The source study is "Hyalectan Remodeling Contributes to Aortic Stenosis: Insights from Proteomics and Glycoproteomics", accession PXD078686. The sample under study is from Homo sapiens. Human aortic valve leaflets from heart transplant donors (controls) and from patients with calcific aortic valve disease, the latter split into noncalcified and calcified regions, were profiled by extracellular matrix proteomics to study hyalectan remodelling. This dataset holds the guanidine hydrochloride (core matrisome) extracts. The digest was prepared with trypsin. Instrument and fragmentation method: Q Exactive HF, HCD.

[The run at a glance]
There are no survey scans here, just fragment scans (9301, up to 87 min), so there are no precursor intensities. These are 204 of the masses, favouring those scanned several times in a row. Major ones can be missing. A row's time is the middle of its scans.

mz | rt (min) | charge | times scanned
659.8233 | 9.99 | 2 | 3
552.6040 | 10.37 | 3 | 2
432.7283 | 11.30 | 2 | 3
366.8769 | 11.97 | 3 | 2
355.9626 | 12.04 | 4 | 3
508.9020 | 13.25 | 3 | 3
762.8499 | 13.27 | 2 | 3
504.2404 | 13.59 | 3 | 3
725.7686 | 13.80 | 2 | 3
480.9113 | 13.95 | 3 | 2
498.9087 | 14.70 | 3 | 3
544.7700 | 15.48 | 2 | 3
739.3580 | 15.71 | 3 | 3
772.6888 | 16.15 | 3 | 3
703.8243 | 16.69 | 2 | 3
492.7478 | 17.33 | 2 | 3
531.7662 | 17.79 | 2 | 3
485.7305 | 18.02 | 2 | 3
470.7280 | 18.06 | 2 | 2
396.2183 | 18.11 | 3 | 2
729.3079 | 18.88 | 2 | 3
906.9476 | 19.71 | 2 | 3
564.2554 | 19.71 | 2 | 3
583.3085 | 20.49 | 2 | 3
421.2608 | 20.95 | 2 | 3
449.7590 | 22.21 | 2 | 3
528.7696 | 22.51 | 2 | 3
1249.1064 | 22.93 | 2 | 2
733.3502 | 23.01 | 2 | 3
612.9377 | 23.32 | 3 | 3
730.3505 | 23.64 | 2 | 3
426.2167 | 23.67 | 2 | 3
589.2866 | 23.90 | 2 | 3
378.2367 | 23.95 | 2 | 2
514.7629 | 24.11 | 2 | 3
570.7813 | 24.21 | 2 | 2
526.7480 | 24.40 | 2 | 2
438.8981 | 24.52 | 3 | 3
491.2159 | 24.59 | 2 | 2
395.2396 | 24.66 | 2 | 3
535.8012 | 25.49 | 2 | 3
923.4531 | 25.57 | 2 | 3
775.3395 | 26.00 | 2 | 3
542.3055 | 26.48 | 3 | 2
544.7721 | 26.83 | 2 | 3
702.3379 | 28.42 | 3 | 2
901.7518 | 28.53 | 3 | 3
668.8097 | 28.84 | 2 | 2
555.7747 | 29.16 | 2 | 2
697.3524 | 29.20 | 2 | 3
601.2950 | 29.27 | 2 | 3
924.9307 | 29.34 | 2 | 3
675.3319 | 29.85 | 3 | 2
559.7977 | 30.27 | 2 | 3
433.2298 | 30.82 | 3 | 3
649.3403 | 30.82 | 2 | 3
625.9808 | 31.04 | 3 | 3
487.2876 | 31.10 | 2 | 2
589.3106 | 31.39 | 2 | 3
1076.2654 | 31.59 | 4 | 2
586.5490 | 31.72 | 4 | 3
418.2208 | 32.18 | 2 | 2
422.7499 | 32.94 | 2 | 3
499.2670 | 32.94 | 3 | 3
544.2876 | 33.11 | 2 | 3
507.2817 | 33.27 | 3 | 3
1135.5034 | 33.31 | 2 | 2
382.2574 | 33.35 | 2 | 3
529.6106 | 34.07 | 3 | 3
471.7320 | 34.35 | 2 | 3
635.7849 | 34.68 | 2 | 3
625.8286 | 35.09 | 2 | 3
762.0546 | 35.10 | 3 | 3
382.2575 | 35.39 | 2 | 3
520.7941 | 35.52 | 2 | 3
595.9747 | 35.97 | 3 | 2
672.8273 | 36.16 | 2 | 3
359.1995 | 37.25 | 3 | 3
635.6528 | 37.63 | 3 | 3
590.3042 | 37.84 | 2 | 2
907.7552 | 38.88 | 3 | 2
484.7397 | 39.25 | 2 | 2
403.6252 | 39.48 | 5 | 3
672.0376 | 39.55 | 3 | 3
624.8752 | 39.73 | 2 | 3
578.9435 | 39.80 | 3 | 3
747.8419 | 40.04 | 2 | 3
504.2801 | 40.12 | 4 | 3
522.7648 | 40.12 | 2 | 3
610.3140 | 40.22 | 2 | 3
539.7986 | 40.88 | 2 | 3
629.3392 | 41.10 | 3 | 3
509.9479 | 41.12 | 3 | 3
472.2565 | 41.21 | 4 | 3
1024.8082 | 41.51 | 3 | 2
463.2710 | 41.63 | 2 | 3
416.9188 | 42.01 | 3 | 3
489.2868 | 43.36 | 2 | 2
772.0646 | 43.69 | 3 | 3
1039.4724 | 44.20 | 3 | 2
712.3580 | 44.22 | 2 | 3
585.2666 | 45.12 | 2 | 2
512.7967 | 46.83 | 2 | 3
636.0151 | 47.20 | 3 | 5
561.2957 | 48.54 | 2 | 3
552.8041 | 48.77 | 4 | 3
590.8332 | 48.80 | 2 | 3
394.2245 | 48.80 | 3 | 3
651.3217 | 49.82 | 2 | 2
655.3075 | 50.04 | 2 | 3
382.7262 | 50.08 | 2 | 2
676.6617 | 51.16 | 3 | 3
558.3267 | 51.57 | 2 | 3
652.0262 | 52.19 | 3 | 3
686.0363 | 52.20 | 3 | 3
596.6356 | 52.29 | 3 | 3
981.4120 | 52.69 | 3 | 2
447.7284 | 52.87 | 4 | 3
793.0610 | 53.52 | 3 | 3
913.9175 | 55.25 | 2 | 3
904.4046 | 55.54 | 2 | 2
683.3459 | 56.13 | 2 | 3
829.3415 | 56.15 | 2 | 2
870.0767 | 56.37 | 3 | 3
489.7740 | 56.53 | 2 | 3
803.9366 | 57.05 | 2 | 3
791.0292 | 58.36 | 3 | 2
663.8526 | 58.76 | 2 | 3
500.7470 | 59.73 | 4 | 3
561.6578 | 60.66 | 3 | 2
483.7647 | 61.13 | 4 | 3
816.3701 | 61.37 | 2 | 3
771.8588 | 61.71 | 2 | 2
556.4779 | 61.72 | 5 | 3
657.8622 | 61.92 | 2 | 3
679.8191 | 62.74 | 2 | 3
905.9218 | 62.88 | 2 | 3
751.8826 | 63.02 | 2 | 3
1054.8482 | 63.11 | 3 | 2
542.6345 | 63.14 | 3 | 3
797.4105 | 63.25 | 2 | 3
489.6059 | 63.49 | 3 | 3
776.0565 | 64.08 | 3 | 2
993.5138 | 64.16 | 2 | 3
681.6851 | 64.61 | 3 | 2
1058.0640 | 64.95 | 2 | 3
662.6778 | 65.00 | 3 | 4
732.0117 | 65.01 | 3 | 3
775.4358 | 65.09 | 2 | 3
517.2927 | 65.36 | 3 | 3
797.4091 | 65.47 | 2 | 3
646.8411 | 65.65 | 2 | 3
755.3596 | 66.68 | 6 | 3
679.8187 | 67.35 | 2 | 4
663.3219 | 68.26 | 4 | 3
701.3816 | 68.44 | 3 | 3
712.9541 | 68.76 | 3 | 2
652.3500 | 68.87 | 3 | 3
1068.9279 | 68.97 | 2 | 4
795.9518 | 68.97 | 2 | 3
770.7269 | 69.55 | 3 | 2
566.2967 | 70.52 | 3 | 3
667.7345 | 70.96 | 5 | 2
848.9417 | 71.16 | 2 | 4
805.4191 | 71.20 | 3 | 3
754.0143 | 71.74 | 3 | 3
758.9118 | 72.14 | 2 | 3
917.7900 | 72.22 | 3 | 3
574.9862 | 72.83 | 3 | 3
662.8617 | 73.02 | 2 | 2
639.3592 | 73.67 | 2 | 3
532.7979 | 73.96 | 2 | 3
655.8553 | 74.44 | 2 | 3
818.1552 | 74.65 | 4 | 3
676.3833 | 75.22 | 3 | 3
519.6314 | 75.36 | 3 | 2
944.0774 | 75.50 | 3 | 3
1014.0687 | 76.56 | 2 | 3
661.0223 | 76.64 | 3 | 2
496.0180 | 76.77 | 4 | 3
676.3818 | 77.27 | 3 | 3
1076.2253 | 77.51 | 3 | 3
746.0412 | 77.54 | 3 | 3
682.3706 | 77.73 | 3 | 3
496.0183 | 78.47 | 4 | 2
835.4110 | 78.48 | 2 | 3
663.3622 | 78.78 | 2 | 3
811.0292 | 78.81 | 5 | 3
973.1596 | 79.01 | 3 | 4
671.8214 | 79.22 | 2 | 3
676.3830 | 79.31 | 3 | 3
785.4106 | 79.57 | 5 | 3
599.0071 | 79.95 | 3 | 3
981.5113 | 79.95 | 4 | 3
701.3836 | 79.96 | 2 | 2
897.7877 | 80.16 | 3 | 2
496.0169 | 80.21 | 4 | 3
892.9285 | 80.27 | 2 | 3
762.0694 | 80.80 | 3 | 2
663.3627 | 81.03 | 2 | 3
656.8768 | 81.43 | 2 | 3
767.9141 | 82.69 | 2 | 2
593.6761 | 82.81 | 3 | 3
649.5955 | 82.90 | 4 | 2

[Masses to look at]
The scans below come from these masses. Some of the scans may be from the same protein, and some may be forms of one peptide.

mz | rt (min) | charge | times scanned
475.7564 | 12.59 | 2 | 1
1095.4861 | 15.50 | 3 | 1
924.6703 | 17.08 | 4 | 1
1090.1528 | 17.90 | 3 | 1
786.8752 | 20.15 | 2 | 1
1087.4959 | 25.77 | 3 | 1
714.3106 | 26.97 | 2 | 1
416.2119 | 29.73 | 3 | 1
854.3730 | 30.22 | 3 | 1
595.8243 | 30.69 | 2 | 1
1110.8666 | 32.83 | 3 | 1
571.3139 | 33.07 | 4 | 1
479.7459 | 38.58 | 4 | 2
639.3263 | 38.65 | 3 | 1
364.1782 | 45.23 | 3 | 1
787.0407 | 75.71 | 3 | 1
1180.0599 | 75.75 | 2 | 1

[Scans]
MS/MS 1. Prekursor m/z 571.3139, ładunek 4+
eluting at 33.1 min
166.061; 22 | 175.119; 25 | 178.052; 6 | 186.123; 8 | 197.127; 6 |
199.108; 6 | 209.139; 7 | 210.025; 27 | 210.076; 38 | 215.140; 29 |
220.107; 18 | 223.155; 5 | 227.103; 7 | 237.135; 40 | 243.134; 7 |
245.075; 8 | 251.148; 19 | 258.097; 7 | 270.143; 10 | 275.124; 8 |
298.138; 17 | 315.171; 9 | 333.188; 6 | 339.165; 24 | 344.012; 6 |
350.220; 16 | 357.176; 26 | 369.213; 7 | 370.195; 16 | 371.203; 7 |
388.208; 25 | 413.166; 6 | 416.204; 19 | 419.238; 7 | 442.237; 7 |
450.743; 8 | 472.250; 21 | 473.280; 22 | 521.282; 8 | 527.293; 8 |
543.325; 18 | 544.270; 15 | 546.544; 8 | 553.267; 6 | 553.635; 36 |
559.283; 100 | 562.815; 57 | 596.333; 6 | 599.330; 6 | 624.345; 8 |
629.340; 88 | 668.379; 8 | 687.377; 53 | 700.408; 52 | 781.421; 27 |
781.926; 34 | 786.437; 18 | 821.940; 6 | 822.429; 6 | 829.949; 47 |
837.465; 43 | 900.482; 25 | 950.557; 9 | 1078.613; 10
Fragment assignments:
m/z 175.12: y1 +R
m/z 473.28: y4 +AQV
m/z 700.41: y6 +QV
m/z 837.47: y7 +H
m/z 419.24: y7^2
m/z 950.56: y8 +I
m/z 1078.61: y9 +Q
m/z 668.38: y12^2 +ASV
m/z 781.42: y14^2 +PE
m/z 521.28: y14^3
m/z 829.95: y15^2 +P
m/z 553.64: y15^3
m/z 599.33: y16^3 +H
m/z 546.54: y19^4 +HIH
m/z 237.14: b2 +VH
m/z 350.22: b3 +I
m/z 624.35: b5 +HH
m/z 544.27: b10-18^2
m/z 209.14: a2
m/z 298.14: int PEA
m/z 388.21: int HIH
m/z 781.93: y14^2+i
Top candidate: VHIHHPPEASVQIHQVAQVR
Match confidence: 0.99

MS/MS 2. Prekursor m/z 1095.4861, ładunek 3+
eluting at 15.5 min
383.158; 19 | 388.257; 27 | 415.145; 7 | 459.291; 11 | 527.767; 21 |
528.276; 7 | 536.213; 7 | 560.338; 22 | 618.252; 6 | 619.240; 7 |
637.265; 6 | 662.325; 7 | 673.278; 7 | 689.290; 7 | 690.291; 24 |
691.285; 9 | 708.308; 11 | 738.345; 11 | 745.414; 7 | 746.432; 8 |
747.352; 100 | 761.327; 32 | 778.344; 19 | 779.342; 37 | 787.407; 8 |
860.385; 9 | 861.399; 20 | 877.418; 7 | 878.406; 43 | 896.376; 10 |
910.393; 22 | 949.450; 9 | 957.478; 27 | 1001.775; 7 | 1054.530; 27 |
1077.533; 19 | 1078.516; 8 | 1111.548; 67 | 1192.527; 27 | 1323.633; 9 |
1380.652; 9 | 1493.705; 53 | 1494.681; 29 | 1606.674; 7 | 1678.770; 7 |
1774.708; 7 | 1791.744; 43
Fragment assignments:
m/z 787.41: y8
m/z 957.48: y10 +P(ox)G
m/z 1054.53: y11 +P
m/z 527.77: y11^2
m/z 1111.55: y12 +G
m/z 1323.63: y14 +PD
m/z 662.33: y14^2
m/z 1380.65: y15 +G
m/z 1493.71: y16 +P(ox)
m/z 747.35: y16^2
m/z 1678.77: y18 +GQ
m/z 1192.53: b14
m/z 1606.67: b18
m/z 1791.74: b20 +GQ
m/z 896.38: b20^2
m/z 738.35: y16-18^2
m/z 1774.71: b20-17
m/z 383.16: int P(ox)GPD
m/z 415.15: int DP(ox)GE
Top candidate: GPAGP(ox)P(ox)GGPGDKGDP(ox)GEDGQP(ox)GPDGPP(ox)GPAGTTGQR
Match confidence: 0.10
Other candidates: GPAGP(ox)PGGP(ox)GDKGDP(ox)GEDGQP(ox)GPDGPP(ox)GPAGTTGQR (0.10); GP(ox)AGPP(ox)GGPGDKGDP(ox)GEDGQP(ox)GPDGPP(ox)GPAGTTGQR (0.10); GP(ox)AGPPGGP(ox)GDKGDP(ox)GEDGQP(ox)GPDGPP(ox)GPAGTTGQR (0.10)

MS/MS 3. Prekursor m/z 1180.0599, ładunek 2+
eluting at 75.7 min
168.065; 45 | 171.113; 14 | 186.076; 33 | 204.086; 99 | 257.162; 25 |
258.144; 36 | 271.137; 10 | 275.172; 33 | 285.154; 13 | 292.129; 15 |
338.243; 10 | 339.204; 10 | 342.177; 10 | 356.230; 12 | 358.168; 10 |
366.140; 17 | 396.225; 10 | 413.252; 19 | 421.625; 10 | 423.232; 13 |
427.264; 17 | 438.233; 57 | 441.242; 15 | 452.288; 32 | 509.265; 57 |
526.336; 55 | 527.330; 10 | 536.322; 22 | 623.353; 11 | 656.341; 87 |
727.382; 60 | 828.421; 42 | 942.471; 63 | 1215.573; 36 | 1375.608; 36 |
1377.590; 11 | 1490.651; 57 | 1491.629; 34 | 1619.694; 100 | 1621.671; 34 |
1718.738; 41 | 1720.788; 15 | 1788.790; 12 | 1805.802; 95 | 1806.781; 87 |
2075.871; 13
Fragment assignments:
m/z 275.17: y2 +QK
m/z 438.23: y3 +Y
m/z 509.27: y4 +A
m/z 656.34: y5 +F
m/z 727.38: y6 +A
m/z 828.42: y7 +T
m/z 942.47: y8 +N
m/z 1215.57: y10 +C(cam)L
m/z 1375.61: y11 +C(cam)
m/z 1490.65: y12 +D
m/z 1619.69: y13 +E
m/z 1718.74: y14 +V
m/z 1805.80: y15 +S
m/z 171.11: b2 +GL
m/z 257.16: y2-18
m/z 258.14: y2-17
m/z 1788.79: y15-17
m/z 536.32: b7-18
m/z 623.35: b8-18
m/z 285.15: int LGGG
m/z 292.13: int YQ
Top candidate: GLLGGGVSVEDC(cam)C(cam)LNTAFAYQK
Match confidence: 0.99

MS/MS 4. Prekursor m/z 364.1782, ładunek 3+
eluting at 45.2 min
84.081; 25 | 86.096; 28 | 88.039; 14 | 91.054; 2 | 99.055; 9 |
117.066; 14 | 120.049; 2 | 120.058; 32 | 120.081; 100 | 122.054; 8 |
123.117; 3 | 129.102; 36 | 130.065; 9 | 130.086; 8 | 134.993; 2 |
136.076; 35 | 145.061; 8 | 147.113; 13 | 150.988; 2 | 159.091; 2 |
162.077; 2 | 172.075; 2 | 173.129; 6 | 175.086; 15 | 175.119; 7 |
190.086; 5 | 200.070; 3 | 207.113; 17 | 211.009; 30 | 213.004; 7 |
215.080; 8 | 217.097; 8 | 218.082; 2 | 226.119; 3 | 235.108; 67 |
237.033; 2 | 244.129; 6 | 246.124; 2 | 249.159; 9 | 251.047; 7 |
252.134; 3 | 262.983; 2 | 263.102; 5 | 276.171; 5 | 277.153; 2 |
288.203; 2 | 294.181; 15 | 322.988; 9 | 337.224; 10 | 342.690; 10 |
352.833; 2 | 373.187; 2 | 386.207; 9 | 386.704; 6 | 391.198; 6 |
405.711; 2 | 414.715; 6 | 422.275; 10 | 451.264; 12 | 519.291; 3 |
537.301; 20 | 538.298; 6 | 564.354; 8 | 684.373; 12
Fragment assignments:
m/z 147.11: y1 +K
m/z 294.18: y2 +F
m/z 422.28: y3 +K
m/z 537.30: y4 +D
m/z 684.37: y5 +F
m/z 342.69: y5^2
m/z 386.21: y6^2 +S
m/z 414.72: y7^2 +G
m/z 263.10: b2 +DF
m/z 129.10: y1-18
m/z 130.09: y1-17
m/z 276.17: y2-18
m/z 277.15: y2-17
m/z 519.29: y4-18
m/z 405.71: y7-18^2
m/z 88.04: a1
m/z 235.11: a2
m/z 117.07: int GS-28
m/z 145.06: int GS
m/z 244.13: int DK
m/z 391.20: int FDK
m/z 84.08: imm K-17
m/z 120.08: imm F
Top candidate: DFGSFDKFK
Match confidence: 0.99

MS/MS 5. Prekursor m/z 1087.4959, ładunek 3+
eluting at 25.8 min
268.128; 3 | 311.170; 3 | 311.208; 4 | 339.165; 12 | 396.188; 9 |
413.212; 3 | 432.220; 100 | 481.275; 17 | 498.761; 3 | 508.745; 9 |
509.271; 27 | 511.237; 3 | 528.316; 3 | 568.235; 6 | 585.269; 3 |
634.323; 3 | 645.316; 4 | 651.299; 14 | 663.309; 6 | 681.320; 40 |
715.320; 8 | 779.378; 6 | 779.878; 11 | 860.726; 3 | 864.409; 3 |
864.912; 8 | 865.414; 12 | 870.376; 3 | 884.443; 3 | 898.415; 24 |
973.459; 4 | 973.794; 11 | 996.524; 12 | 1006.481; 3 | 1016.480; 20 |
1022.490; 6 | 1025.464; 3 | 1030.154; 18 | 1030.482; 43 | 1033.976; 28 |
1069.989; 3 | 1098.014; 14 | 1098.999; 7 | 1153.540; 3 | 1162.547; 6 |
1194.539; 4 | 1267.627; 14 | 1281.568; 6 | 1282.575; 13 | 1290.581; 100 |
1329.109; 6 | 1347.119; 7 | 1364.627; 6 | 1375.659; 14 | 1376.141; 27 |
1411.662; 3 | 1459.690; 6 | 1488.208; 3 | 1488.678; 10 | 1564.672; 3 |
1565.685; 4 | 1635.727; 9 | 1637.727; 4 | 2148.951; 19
Fragment assignments:
m/z 432.22: y4
m/z 1016.48: y10
m/z 508.75: y10^2
m/z 651.30: y13^2 +P(ox)GD
m/z 715.32: y15^2 +GA
m/z 898.42: y19^2
m/z 1033.98: y22^2 +P(ox)GT
m/z 1098.01: y24^2 +GA
m/z 1290.58: y28^2
m/z 1347.12: y29^2 +L
m/z 1375.66: y30^2 +G
m/z 1459.69: y32^2 +PA
m/z 1488.21: y33^2 +G
m/z 1030.15: y34^3 +P(ox)
m/z 568.24: b7
m/z 681.32: b8 +L
m/z 1194.54: b14
m/z 1364.63: b16 +P(ox)G
m/z 1635.73: b19 +TP(ox)G
m/z 1329.11: b30^2
m/z 1025.46: y22-17^2
m/z 1153.54: y25-17^2
m/z 1281.57: y28-18^2
m/z 663.31: b8-18
m/z 268.13: int P(ox)GP
m/z 311.17: int GPVG
m/z 339.17: int P(ox)GPA
m/z 396.19: int P(ox)GPAG
m/z 509.27: int P(ox)GPAGL
m/z 1030.48: y34^3+i
Top candidate: GDP(ox)GPAGLP(ox)GSQGAP(ox)GTP(ox)GPVGAP(ox)GDAGQRGDP(ox)GSR
Match confidence: 0.35

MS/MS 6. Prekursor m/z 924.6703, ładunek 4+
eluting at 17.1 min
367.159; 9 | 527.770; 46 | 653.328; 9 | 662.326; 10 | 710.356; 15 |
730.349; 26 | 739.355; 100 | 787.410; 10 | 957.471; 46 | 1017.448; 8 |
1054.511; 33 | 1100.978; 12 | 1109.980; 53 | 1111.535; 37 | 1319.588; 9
Fragment assignments:
m/z 787.41: y8
m/z 957.47: y10 +P(ox)G
m/z 1054.51: y11 +P
m/z 527.77: y11^2
m/z 1111.54: y12 +G
m/z 662.33: y14^2 +PD
m/z 739.36: y16^2 +PG
m/z 653.33: b7
m/z 710.36: b8 +G
m/z 1319.59: b15
m/z 1017.45: b22^2
m/z 1109.98: b24^2 +GQ
m/z 730.35: y16-18^2
m/z 1100.98: b24-18^2
m/z 367.16: int PGPD
Top candidate: VGDRGPAGPP(ox)GGP(ox)GDKGDP(ox)GEDGQPGPDGPP(ox)GPAGTTGQR
Match confidence: 0.35

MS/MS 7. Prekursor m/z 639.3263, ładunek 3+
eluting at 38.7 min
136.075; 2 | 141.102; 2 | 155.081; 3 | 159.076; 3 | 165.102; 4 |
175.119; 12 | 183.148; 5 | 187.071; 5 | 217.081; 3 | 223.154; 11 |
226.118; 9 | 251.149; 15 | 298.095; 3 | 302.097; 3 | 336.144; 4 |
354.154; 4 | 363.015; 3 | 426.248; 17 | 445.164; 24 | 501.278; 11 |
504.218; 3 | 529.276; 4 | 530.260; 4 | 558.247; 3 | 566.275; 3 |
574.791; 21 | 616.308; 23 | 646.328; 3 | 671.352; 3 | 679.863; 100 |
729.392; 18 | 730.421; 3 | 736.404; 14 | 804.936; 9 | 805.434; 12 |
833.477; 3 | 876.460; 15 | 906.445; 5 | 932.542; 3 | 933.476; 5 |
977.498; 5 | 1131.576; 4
Fragment assignments:
m/z 175.12: y1 +R
m/z 165.10: y3^2 +PG
m/z 426.25: y4 +P
m/z 574.79: y10^2
m/z 679.86: y12^2 +PI
m/z 736.40: y13^2 +L
m/z 804.94: y14^2 +H
m/z 445.16: b3 +FC(cam)H
m/z 558.25: b4 +L
m/z 906.45: y8-17
m/z 566.28: y10-17^2
m/z 671.35: y12-17^2
m/z 155.08: int PG
m/z 223.15: int HL-28
m/z 226.12: int PQ
m/z 251.15: int HL
m/z 298.10: int C(cam)H
m/z 805.43: y14^2+i
Top candidate: FC(cam)HLPIPQPDREPPGR
Match confidence: 0.90

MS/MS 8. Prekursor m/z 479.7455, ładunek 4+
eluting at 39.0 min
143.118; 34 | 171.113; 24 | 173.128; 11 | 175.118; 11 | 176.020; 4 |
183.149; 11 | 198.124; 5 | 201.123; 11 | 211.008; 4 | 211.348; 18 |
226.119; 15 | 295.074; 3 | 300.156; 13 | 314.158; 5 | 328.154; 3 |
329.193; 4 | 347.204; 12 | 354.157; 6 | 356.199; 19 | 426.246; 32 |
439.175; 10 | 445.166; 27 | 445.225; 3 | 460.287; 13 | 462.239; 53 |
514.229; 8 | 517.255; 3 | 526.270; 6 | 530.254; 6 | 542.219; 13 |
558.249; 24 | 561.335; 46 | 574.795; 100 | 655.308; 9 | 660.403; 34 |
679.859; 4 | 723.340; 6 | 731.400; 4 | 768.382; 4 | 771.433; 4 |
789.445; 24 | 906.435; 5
Same neutral mass as scan 7, at another charge and at about the same time. Shared peaks include that scan's b3, b4, y1, y4, y10^2 and y12^2.
Fragment assignments:
m/z 175.12: y1 +R
m/z 329.19: y3 +PG
m/z 426.25: y4 +P
m/z 356.20: y6^2 +RE
m/z 462.24: y8^2 +PD
m/z 526.27: y9^2 +Q
m/z 574.80: y10^2 +P
m/z 679.86: y12^2 +PI
m/z 445.17: b3 +FC(cam)H
m/z 558.25: b4 +L
m/z 655.31: b5 +P
m/z 328.15: b5^2
m/z 768.38: b6 +I
m/z 906.44: y8-17
m/z 530.25: a4
m/z 198.12: int PQ-28
m/z 226.12: int PQ
m/z 723.34: int PQPDRE
Top candidate: FC(cam)HLPIPQPDREPPGR
Match confidence: 0.99

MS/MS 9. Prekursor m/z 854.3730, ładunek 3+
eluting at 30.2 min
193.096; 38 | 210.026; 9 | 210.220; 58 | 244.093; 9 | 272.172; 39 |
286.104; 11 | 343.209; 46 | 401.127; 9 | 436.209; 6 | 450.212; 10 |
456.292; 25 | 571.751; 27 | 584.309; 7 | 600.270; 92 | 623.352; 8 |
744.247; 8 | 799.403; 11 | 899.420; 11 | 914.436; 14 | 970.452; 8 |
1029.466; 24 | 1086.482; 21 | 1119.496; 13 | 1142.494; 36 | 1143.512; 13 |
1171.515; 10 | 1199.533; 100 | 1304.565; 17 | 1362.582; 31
Fragment assignments:
m/z 272.17: y2 +PR
m/z 343.21: y3 +A
m/z 456.29: y4 +I
m/z 799.40: y7 +NND
m/z 914.44: y8 +D
m/z 1029.47: y9 +D
m/z 1086.48: y10 +G
m/z 1199.53: y11 +P(ox)
m/z 600.27: y11^2
m/z 1119.50: b11
m/z 1362.58: b14 +AGD
m/z 193.10: a2
m/z 244.09: int AGD
m/z 286.10: int GDP(ox)
m/z 584.31: int P(ox)GLKGD
Top candidate: GYP(ox)GLKGDEGEAGDP(ox)GDDNNDIAPR
Match confidence: 0.30

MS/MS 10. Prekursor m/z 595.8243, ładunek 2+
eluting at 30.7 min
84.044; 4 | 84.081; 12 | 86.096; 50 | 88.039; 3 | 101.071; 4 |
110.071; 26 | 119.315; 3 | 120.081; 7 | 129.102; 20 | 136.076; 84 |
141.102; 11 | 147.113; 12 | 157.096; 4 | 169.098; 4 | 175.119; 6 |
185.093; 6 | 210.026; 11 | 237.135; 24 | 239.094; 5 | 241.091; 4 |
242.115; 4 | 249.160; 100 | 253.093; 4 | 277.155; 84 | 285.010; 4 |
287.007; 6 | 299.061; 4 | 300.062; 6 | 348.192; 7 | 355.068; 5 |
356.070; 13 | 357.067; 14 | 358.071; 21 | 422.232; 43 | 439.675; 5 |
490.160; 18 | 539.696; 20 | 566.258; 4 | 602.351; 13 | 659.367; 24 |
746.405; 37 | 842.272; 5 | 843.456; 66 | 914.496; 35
Fragment assignments:
m/z 147.11: y1 +K
m/z 602.35: y6
m/z 659.37: y7 +G
m/z 746.41: y8 +S
m/z 843.46: y9 +P
m/z 422.23: y9^2
m/z 914.50: y10 +A
m/z 277.16: b2 +YL
m/z 348.19: b3 +A
m/z 129.10: y1-18
m/z 249.16: a2
m/z 141.10: int AP-28
m/z 157.10: int PS-28
m/z 169.10: int AP
m/z 185.09: int PS
m/z 242.12: int PSG
m/z 84.08: imm K-17
m/z 86.10: imm L/I
m/z 136.08: imm Y
Top candidate: YLAPSGPSGTLK
Match confidence: 0.99

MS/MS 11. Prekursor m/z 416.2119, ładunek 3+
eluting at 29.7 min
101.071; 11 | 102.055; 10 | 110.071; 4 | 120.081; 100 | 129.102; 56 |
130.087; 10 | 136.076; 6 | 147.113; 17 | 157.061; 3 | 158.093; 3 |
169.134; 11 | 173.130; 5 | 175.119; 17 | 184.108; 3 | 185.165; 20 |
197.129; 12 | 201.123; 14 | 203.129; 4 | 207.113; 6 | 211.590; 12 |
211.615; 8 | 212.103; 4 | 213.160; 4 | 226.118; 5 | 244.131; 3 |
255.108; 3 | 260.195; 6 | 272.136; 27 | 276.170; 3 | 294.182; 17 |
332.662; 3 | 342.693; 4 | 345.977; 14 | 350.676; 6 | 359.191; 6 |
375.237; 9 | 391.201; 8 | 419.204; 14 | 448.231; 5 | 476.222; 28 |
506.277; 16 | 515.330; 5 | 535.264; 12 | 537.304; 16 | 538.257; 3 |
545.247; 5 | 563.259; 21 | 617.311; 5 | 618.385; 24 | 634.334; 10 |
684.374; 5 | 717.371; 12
Compared with scan 4, the neutral mass is about 156.10 Da heavier. The peaks in common include scan 4's y1, y2, y4, y5 and y5^2. Moved by the same mass: scan 4's b2 to 419.20 (b3 here).
Fragment assignments:
m/z 147.11: y1 +K
m/z 294.18: y2 +F
m/z 537.30: y4 +DK
m/z 684.37: y5 +F
m/z 342.69: y5^2
m/z 272.14: b2 +RD
m/z 419.20: b3 +F
m/z 476.22: b4 +G
m/z 563.26: b5 +S
m/z 129.10: y1-18
m/z 130.09: y1-17
m/z 276.17: y2-18
m/z 203.13: y3-17^2
m/z 255.11: b2-17
m/z 545.25: b5-18
m/z 448.23: a4
m/z 535.26: a5
m/z 244.13: int DK
m/z 391.20: int FDK
m/z 120.08: imm F
Top candidate: RDFGSFDKFK
Match confidence: 0.99

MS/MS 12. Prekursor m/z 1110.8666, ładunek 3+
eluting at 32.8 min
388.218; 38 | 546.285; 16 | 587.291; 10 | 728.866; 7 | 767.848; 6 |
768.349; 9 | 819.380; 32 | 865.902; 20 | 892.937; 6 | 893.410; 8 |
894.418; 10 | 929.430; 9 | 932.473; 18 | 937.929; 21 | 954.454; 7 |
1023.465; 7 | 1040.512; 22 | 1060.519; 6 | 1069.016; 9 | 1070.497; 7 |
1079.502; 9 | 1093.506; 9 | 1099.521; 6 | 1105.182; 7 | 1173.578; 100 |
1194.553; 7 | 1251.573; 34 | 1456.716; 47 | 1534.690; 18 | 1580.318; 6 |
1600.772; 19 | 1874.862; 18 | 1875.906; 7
Fragment assignments:
m/z 388.22: y4
m/z 546.29: y6 +GT
m/z 819.38: y9 +GTD
m/z 932.47: y10 +I
m/z 1060.52: y12 +GA
m/z 1173.58: y13 +P(ox)
m/z 587.29: y13^2
m/z 1456.72: y16 +P(ox)GL
m/z 728.87: y16^2
m/z 1600.77: y18 +GS
m/z 1040.51: y23^2
m/z 1069.02: y24^2 +G
m/z 1093.51: b11
m/z 1194.55: b12 +T
m/z 1251.57: b13 +G
m/z 1534.69: b16 +P(ox)P(ox)G
m/z 767.85: b16^2
m/z 865.90: b18^2 +PV
m/z 894.42: b19^2 +G
m/z 1874.86: b20 +S
m/z 937.93: b20^2
m/z 1079.50: b23^2 +P(ox)GL
m/z 929.43: b20-17^2
m/z 1070.50: b23-18^2
m/z 1105.18: precursor-17^3
m/z 768.35: b16^2+i
Top candidate: GPEGPQGQRGETGP(ox)P(ox)GPVGSP(ox)GLP(ox)GAIGTDGTP(ox)GAK
Match confidence: 0.35

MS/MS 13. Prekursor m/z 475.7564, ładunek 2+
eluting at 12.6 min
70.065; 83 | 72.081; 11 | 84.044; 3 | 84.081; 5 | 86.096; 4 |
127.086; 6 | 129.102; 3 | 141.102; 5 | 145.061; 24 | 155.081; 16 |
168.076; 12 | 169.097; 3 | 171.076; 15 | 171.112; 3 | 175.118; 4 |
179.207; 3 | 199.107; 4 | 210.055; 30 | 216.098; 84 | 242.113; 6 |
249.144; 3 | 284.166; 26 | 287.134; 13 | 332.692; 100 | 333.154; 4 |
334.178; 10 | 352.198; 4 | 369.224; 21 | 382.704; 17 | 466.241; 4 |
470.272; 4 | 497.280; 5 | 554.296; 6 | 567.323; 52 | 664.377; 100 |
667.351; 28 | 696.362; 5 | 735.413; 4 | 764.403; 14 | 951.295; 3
Fragment assignments:
m/z 175.12: y1 +R
m/z 369.22: y3 +PP
m/z 470.27: y4 +T
m/z 567.32: y5 +P
m/z 284.17: y5^2
m/z 664.38: y6 +P
m/z 332.69: y6^2
m/z 735.41: y7 +A
m/z 145.06: b2 +SG
m/z 216.10: b3 +A
m/z 287.13: b4 +A
m/z 352.20: y3-17
m/z 141.10: int AP-28
m/z 169.10: int AP
m/z 171.11: int PT-28
m/z 199.11: int PT
m/z 70.07: imm P
Top candidate: SGAAPPTPPR
Match confidence: 0.99

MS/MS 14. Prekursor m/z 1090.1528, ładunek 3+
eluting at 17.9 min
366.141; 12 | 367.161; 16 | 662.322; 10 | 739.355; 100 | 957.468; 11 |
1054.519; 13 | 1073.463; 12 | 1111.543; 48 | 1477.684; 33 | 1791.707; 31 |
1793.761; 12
Fragment assignments:
m/z 957.47: y10
m/z 1054.52: y11 +P
m/z 1111.54: y12 +G
m/z 662.32: y14^2 +PD
m/z 1477.68: y16 +PG
m/z 739.36: y16^2
m/z 1791.71: b20
m/z 367.16: int PGPD
Top candidate: GPAGP(ox)P(ox)GGPGDKGDP(ox)GEDGQPGPDGPP(ox)GPAGTTGQR
Match confidence: 0.10
Other candidates: GP(ox)AGPP(ox)GGPGDKGDP(ox)GEDGQPGPDGPP(ox)GPAGTTGQR (0.10); GPAGP(ox)P(ox)GGP(ox)GDKGDPGEDGQPGPDGPP(ox)GPAGTTGQR (0.10); GP(ox)AGPP(ox)GGP(ox)GDKGDPGEDGQPGPDGPP(ox)GPAGTTGQR (0.10)

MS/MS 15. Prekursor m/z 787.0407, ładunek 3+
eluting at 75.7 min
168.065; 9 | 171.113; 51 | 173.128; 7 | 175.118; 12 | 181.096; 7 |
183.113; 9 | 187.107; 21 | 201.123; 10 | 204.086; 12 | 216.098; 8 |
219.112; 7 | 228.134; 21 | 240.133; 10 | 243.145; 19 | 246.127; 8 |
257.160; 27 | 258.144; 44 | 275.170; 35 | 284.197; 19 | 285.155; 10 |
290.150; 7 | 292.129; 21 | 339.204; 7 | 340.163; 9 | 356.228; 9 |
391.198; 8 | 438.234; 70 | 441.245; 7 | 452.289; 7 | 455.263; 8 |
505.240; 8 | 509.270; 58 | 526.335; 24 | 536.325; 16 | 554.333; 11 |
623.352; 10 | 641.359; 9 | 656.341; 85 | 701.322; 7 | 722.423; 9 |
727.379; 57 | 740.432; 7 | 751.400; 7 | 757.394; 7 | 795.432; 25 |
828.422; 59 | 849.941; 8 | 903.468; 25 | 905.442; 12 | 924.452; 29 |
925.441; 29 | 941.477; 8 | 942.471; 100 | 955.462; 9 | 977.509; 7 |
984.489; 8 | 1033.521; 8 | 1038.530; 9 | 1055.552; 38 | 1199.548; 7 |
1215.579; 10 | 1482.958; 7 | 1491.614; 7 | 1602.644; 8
Same neutral mass as scan 3, at another charge and at about the same time. Shared peaks include scan 3's y2, y3, y4, y5, y6, y7, y8 and y10.
Fragment assignments:
m/z 275.17: y2 +QK
m/z 438.23: y3 +Y
m/z 509.27: y4 +A
m/z 656.34: y5 +F
m/z 727.38: y6 +A
m/z 828.42: y7 +T
m/z 942.47: y8 +N
m/z 1055.55: y9 +L
m/z 1215.58: y10 +C(cam)
m/z 171.11: b2 +GL
m/z 284.20: b3 +L
m/z 455.26: b6 +GGG
m/z 554.33: b7 +V
m/z 641.36: b8 +S
m/z 740.43: b9 +V
m/z 984.49: b11 +ED
m/z 257.16: y2-18
m/z 258.14: y2-17
m/z 924.45: y8-18
m/z 925.44: y8-17
m/z 1038.53: y9-17
m/z 1602.64: y13-17
m/z 536.33: b7-18
m/z 623.35: b8-18
m/z 722.42: b9-18
m/z 526.34: a7
m/z 187.11: int VS
m/z 216.10: int NT
m/z 219.11: int AF
m/z 228.13: int LN
m/z 285.16: int LGGG
m/z 290.15: int AFA
m/z 292.13: int YQ
m/z 391.20: int TAFA
Top candidate: GLLGGGVSVEDC(cam)C(cam)LNTAFAYQK
Match confidence: 0.99

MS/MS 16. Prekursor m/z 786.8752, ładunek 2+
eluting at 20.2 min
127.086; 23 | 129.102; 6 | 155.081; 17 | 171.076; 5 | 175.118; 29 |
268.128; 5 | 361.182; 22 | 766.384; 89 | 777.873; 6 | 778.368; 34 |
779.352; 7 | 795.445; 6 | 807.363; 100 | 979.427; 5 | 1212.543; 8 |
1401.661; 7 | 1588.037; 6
Fragment assignments:
m/z 175.12: y1 +R
m/z 361.18: y3 +GE
m/z 807.36: y7
m/z 155.08: b2 +GP
m/z 268.13: b3 +P(ox)
m/z 766.38: b8
m/z 127.09: a2
m/z 777.87: precursor-18^2
m/z 171.08: int P(ox)G
Top candidate: GPP(ox)GLRGDP(ox)GFEGER
Match confidence: 0.35

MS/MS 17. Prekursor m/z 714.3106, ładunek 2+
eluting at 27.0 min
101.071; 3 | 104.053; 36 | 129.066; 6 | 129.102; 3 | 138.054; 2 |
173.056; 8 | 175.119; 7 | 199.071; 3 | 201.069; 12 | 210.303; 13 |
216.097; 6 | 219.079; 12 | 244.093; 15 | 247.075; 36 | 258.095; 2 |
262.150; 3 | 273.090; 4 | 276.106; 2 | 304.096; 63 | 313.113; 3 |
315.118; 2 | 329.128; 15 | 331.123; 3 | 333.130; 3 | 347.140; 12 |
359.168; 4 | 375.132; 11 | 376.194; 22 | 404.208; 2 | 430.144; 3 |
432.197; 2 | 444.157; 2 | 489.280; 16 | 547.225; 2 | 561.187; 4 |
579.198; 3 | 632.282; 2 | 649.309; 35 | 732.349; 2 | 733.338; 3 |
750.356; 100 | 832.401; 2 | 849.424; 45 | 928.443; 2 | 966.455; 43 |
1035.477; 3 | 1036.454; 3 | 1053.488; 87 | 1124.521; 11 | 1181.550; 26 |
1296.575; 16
Fragment assignments:
m/z 966.46: y7
m/z 1053.49: y8 +S
m/z 1296.58: y10 +NE
m/z 375.13: b3 +MNE
m/z 129.10: y1-18
m/z 1035.48: y8-18
m/z 1036.45: y8-17
m/z 444.16: b4-18
m/z 347.14: a3
m/z 313.11: int NES-18
m/z 331.12: int NES
m/z 104.05: imm M
Top candidate: MNESDIWFEEK
Match confidence: 0.25

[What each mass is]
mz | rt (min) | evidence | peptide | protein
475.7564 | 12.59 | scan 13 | SGAAPPTPPR | LTBP2
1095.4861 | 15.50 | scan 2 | GPAGP(ox)P(ox)GGPGDKGDP(ox)GEDGQP(ox)GPDGPP(ox)GPAGTTGQR (only a guess) | COL5A2, if the peptide is right
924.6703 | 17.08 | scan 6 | VGDRGPAGPP(ox)GGP(ox)GDKGDP(ox)GEDGQPGPDGPP(ox)GPAGTTGQR (only a guess) | COL5A2, if the peptide is right
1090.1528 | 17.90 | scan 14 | GPAGP(ox)P(ox)GGPGDKGDP(ox)GEDGQPGPDGPP(ox)GPAGTTGQR (only a guess) | COL5A2, if the peptide is right
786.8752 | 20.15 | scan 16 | GPP(ox)GLRGDP(ox)GFEGER (only a guess) | COL6A1, if the peptide is right
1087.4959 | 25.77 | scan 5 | GDP(ox)GPAGLP(ox)GSQGAP(ox)GTP(ox)GPVGAP(ox)GDAGQRGDP(ox)GSR (only a guess) | COL5A2, if the peptide is right
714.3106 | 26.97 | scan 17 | MNESDIWFEEK (only a guess) | SNX1, if the peptide is right
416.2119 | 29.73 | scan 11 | RDFGSFDKFK | SOD2
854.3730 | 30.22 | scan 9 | GYP(ox)GLKGDEGEAGDP(ox)GDDNNDIAPR (only a guess) | COL6A1, if the peptide is right
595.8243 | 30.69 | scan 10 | YLAPSGPSGTLK | FSCN1
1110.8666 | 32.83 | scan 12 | GPEGPQGQRGETGP(ox)P(ox)GPVGSP(ox)GLP(ox)GAIGTDGTP(ox)GAK (only a guess) | COL5A2, if the peptide is right
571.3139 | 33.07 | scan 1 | VHIHHPPEASVQIHQVAQVR | LTBP2
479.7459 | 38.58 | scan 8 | FC(cam)HLPIPQPDREPPGR | LTBP2
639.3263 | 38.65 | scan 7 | FC(cam)HLPIPQPDREPPGR | LTBP2
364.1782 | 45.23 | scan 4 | DFGSFDKFK | SOD2
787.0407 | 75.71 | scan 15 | GLLGGGVSVEDC(cam)C(cam)LNTAFAYQK | CFP
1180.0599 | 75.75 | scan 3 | GLLGGGVSVEDC(cam)C(cam)LNTAFAYQK | CFP

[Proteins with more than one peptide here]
- Scans 1, 7, 8 and 13: 3 peptides of Latent-transforming growth factor beta-binding protein 2 (LTBP2, Q14767). These scans cover residues 151-160, 426-441 and 476-495 of its 1821 residues.
- Scans 4 and 11: 2 peptides of Superoxide dismutase [Mn], mitochondrial (SOD2, P04179). These scans cover residues 123-132 of its 222 residues.